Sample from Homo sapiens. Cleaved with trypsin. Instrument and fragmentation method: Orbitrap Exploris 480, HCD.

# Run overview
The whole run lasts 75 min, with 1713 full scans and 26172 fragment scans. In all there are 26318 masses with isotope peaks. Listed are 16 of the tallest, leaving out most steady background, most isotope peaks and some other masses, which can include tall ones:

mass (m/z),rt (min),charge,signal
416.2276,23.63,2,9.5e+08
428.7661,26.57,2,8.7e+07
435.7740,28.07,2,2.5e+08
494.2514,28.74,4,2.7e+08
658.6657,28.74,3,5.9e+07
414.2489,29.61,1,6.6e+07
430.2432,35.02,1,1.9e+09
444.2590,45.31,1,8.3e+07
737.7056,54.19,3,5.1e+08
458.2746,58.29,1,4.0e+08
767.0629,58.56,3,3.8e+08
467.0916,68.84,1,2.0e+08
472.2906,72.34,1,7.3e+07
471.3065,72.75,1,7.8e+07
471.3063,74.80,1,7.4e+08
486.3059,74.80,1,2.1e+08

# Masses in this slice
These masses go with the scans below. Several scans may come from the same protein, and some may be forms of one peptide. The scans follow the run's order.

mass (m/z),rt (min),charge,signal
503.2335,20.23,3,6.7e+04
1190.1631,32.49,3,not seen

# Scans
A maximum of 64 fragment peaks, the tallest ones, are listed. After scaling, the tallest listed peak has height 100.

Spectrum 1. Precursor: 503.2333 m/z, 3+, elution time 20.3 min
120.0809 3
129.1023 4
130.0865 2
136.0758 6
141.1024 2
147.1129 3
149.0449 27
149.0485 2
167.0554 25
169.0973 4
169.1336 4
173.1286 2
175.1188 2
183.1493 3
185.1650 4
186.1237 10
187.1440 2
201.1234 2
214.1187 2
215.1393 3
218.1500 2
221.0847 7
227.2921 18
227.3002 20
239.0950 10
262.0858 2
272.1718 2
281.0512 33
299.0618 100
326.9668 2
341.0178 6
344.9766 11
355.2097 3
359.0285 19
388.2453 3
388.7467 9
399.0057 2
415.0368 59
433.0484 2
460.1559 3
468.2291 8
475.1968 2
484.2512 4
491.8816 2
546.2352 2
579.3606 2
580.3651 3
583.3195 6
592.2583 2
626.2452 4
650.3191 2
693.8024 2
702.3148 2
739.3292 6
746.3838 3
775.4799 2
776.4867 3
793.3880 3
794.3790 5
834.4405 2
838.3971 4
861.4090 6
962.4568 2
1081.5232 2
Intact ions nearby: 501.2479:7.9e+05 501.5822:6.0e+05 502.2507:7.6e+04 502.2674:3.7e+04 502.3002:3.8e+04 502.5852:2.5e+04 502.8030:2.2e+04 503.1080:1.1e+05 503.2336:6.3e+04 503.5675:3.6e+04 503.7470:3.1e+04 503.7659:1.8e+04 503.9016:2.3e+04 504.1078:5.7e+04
Proposed peptides:
- NVM(ox)NATDYVEHAK	90%
Explained peaks:
120.0809 3 ?
129.1023 4 y1-H2O+
130.0865 2 y1-NH3+
136.0758 6 imm. Y
141.1024 2 ?
147.1129 3 y1+
149.0449 27 ?
149.0485 2 ?
167.0554 25 ?
169.0973 4 ?
169.1336 4 ?
173.1286 2 ?
175.1188 2 ?
183.1493 3 ?
185.1650 4 ?
186.1237 10 a2+
187.1440 2 ?
201.1234 2 y2-NH3+
214.1187 2 b2+
215.1393 3 ?
218.1500 2 y2+
221.0847 7 ?
227.2921 18 ?
227.3002 20 ?
239.0950 10 ?
262.0858 2 ?
272.1718 2 ?
281.0512 33 ?
299.0618 100 ?
326.9668 2 ?
341.0178 6 ?
344.9766 11 ?
355.2097 3 y3+
359.0285 19 ?
388.2453 3 ?
388.7467 9 ?
399.0057 2 ?
415.0368 59 ?
433.0484 2 ?
460.1559 3 ?
468.2291 8 ?
475.1968 2 b4+
484.2512 4 y4+
491.8816 2 ?
546.2352 2 b5+
579.3606 2 ?
580.3651 3 ?
583.3195 6 y5+
592.2583 2 ?
626.2452 4 ?
650.3191 2 ?
693.8024 2 ?
702.3148 2 ?
739.3292 6 ?
746.3838 3 y6+
775.4799 2 ?
776.4867 3 ?
793.3880 3 ?
794.3790 5 ?
834.4405 2 ?
838.3971 4 ?
861.4090 6 y7+
962.4568 2 y8+
1081.5232 2 ?

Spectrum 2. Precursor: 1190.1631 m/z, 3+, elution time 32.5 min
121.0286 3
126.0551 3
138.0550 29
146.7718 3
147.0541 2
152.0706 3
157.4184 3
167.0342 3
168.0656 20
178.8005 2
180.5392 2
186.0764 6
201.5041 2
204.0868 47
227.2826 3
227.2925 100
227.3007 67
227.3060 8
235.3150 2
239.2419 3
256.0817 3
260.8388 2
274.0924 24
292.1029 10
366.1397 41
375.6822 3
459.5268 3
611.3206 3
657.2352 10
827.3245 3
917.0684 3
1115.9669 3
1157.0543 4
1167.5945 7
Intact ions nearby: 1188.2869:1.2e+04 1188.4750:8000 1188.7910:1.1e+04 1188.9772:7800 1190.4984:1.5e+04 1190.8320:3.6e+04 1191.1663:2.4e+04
Proposed peptides: unassigned

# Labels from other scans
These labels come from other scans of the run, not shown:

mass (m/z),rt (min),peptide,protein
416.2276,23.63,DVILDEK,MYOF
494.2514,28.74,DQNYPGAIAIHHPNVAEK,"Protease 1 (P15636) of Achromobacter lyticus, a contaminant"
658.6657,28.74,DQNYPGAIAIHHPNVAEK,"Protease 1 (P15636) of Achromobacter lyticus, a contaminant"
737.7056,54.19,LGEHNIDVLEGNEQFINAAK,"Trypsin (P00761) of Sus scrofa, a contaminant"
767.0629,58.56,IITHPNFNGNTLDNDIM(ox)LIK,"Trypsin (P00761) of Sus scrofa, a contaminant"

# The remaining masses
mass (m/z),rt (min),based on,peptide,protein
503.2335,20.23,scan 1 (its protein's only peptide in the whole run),NVM(ox)NATDYVEHAK,STX2 (rests on one peptide)
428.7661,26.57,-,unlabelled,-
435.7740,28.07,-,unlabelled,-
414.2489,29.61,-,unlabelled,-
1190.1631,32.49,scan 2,unlabelled,-
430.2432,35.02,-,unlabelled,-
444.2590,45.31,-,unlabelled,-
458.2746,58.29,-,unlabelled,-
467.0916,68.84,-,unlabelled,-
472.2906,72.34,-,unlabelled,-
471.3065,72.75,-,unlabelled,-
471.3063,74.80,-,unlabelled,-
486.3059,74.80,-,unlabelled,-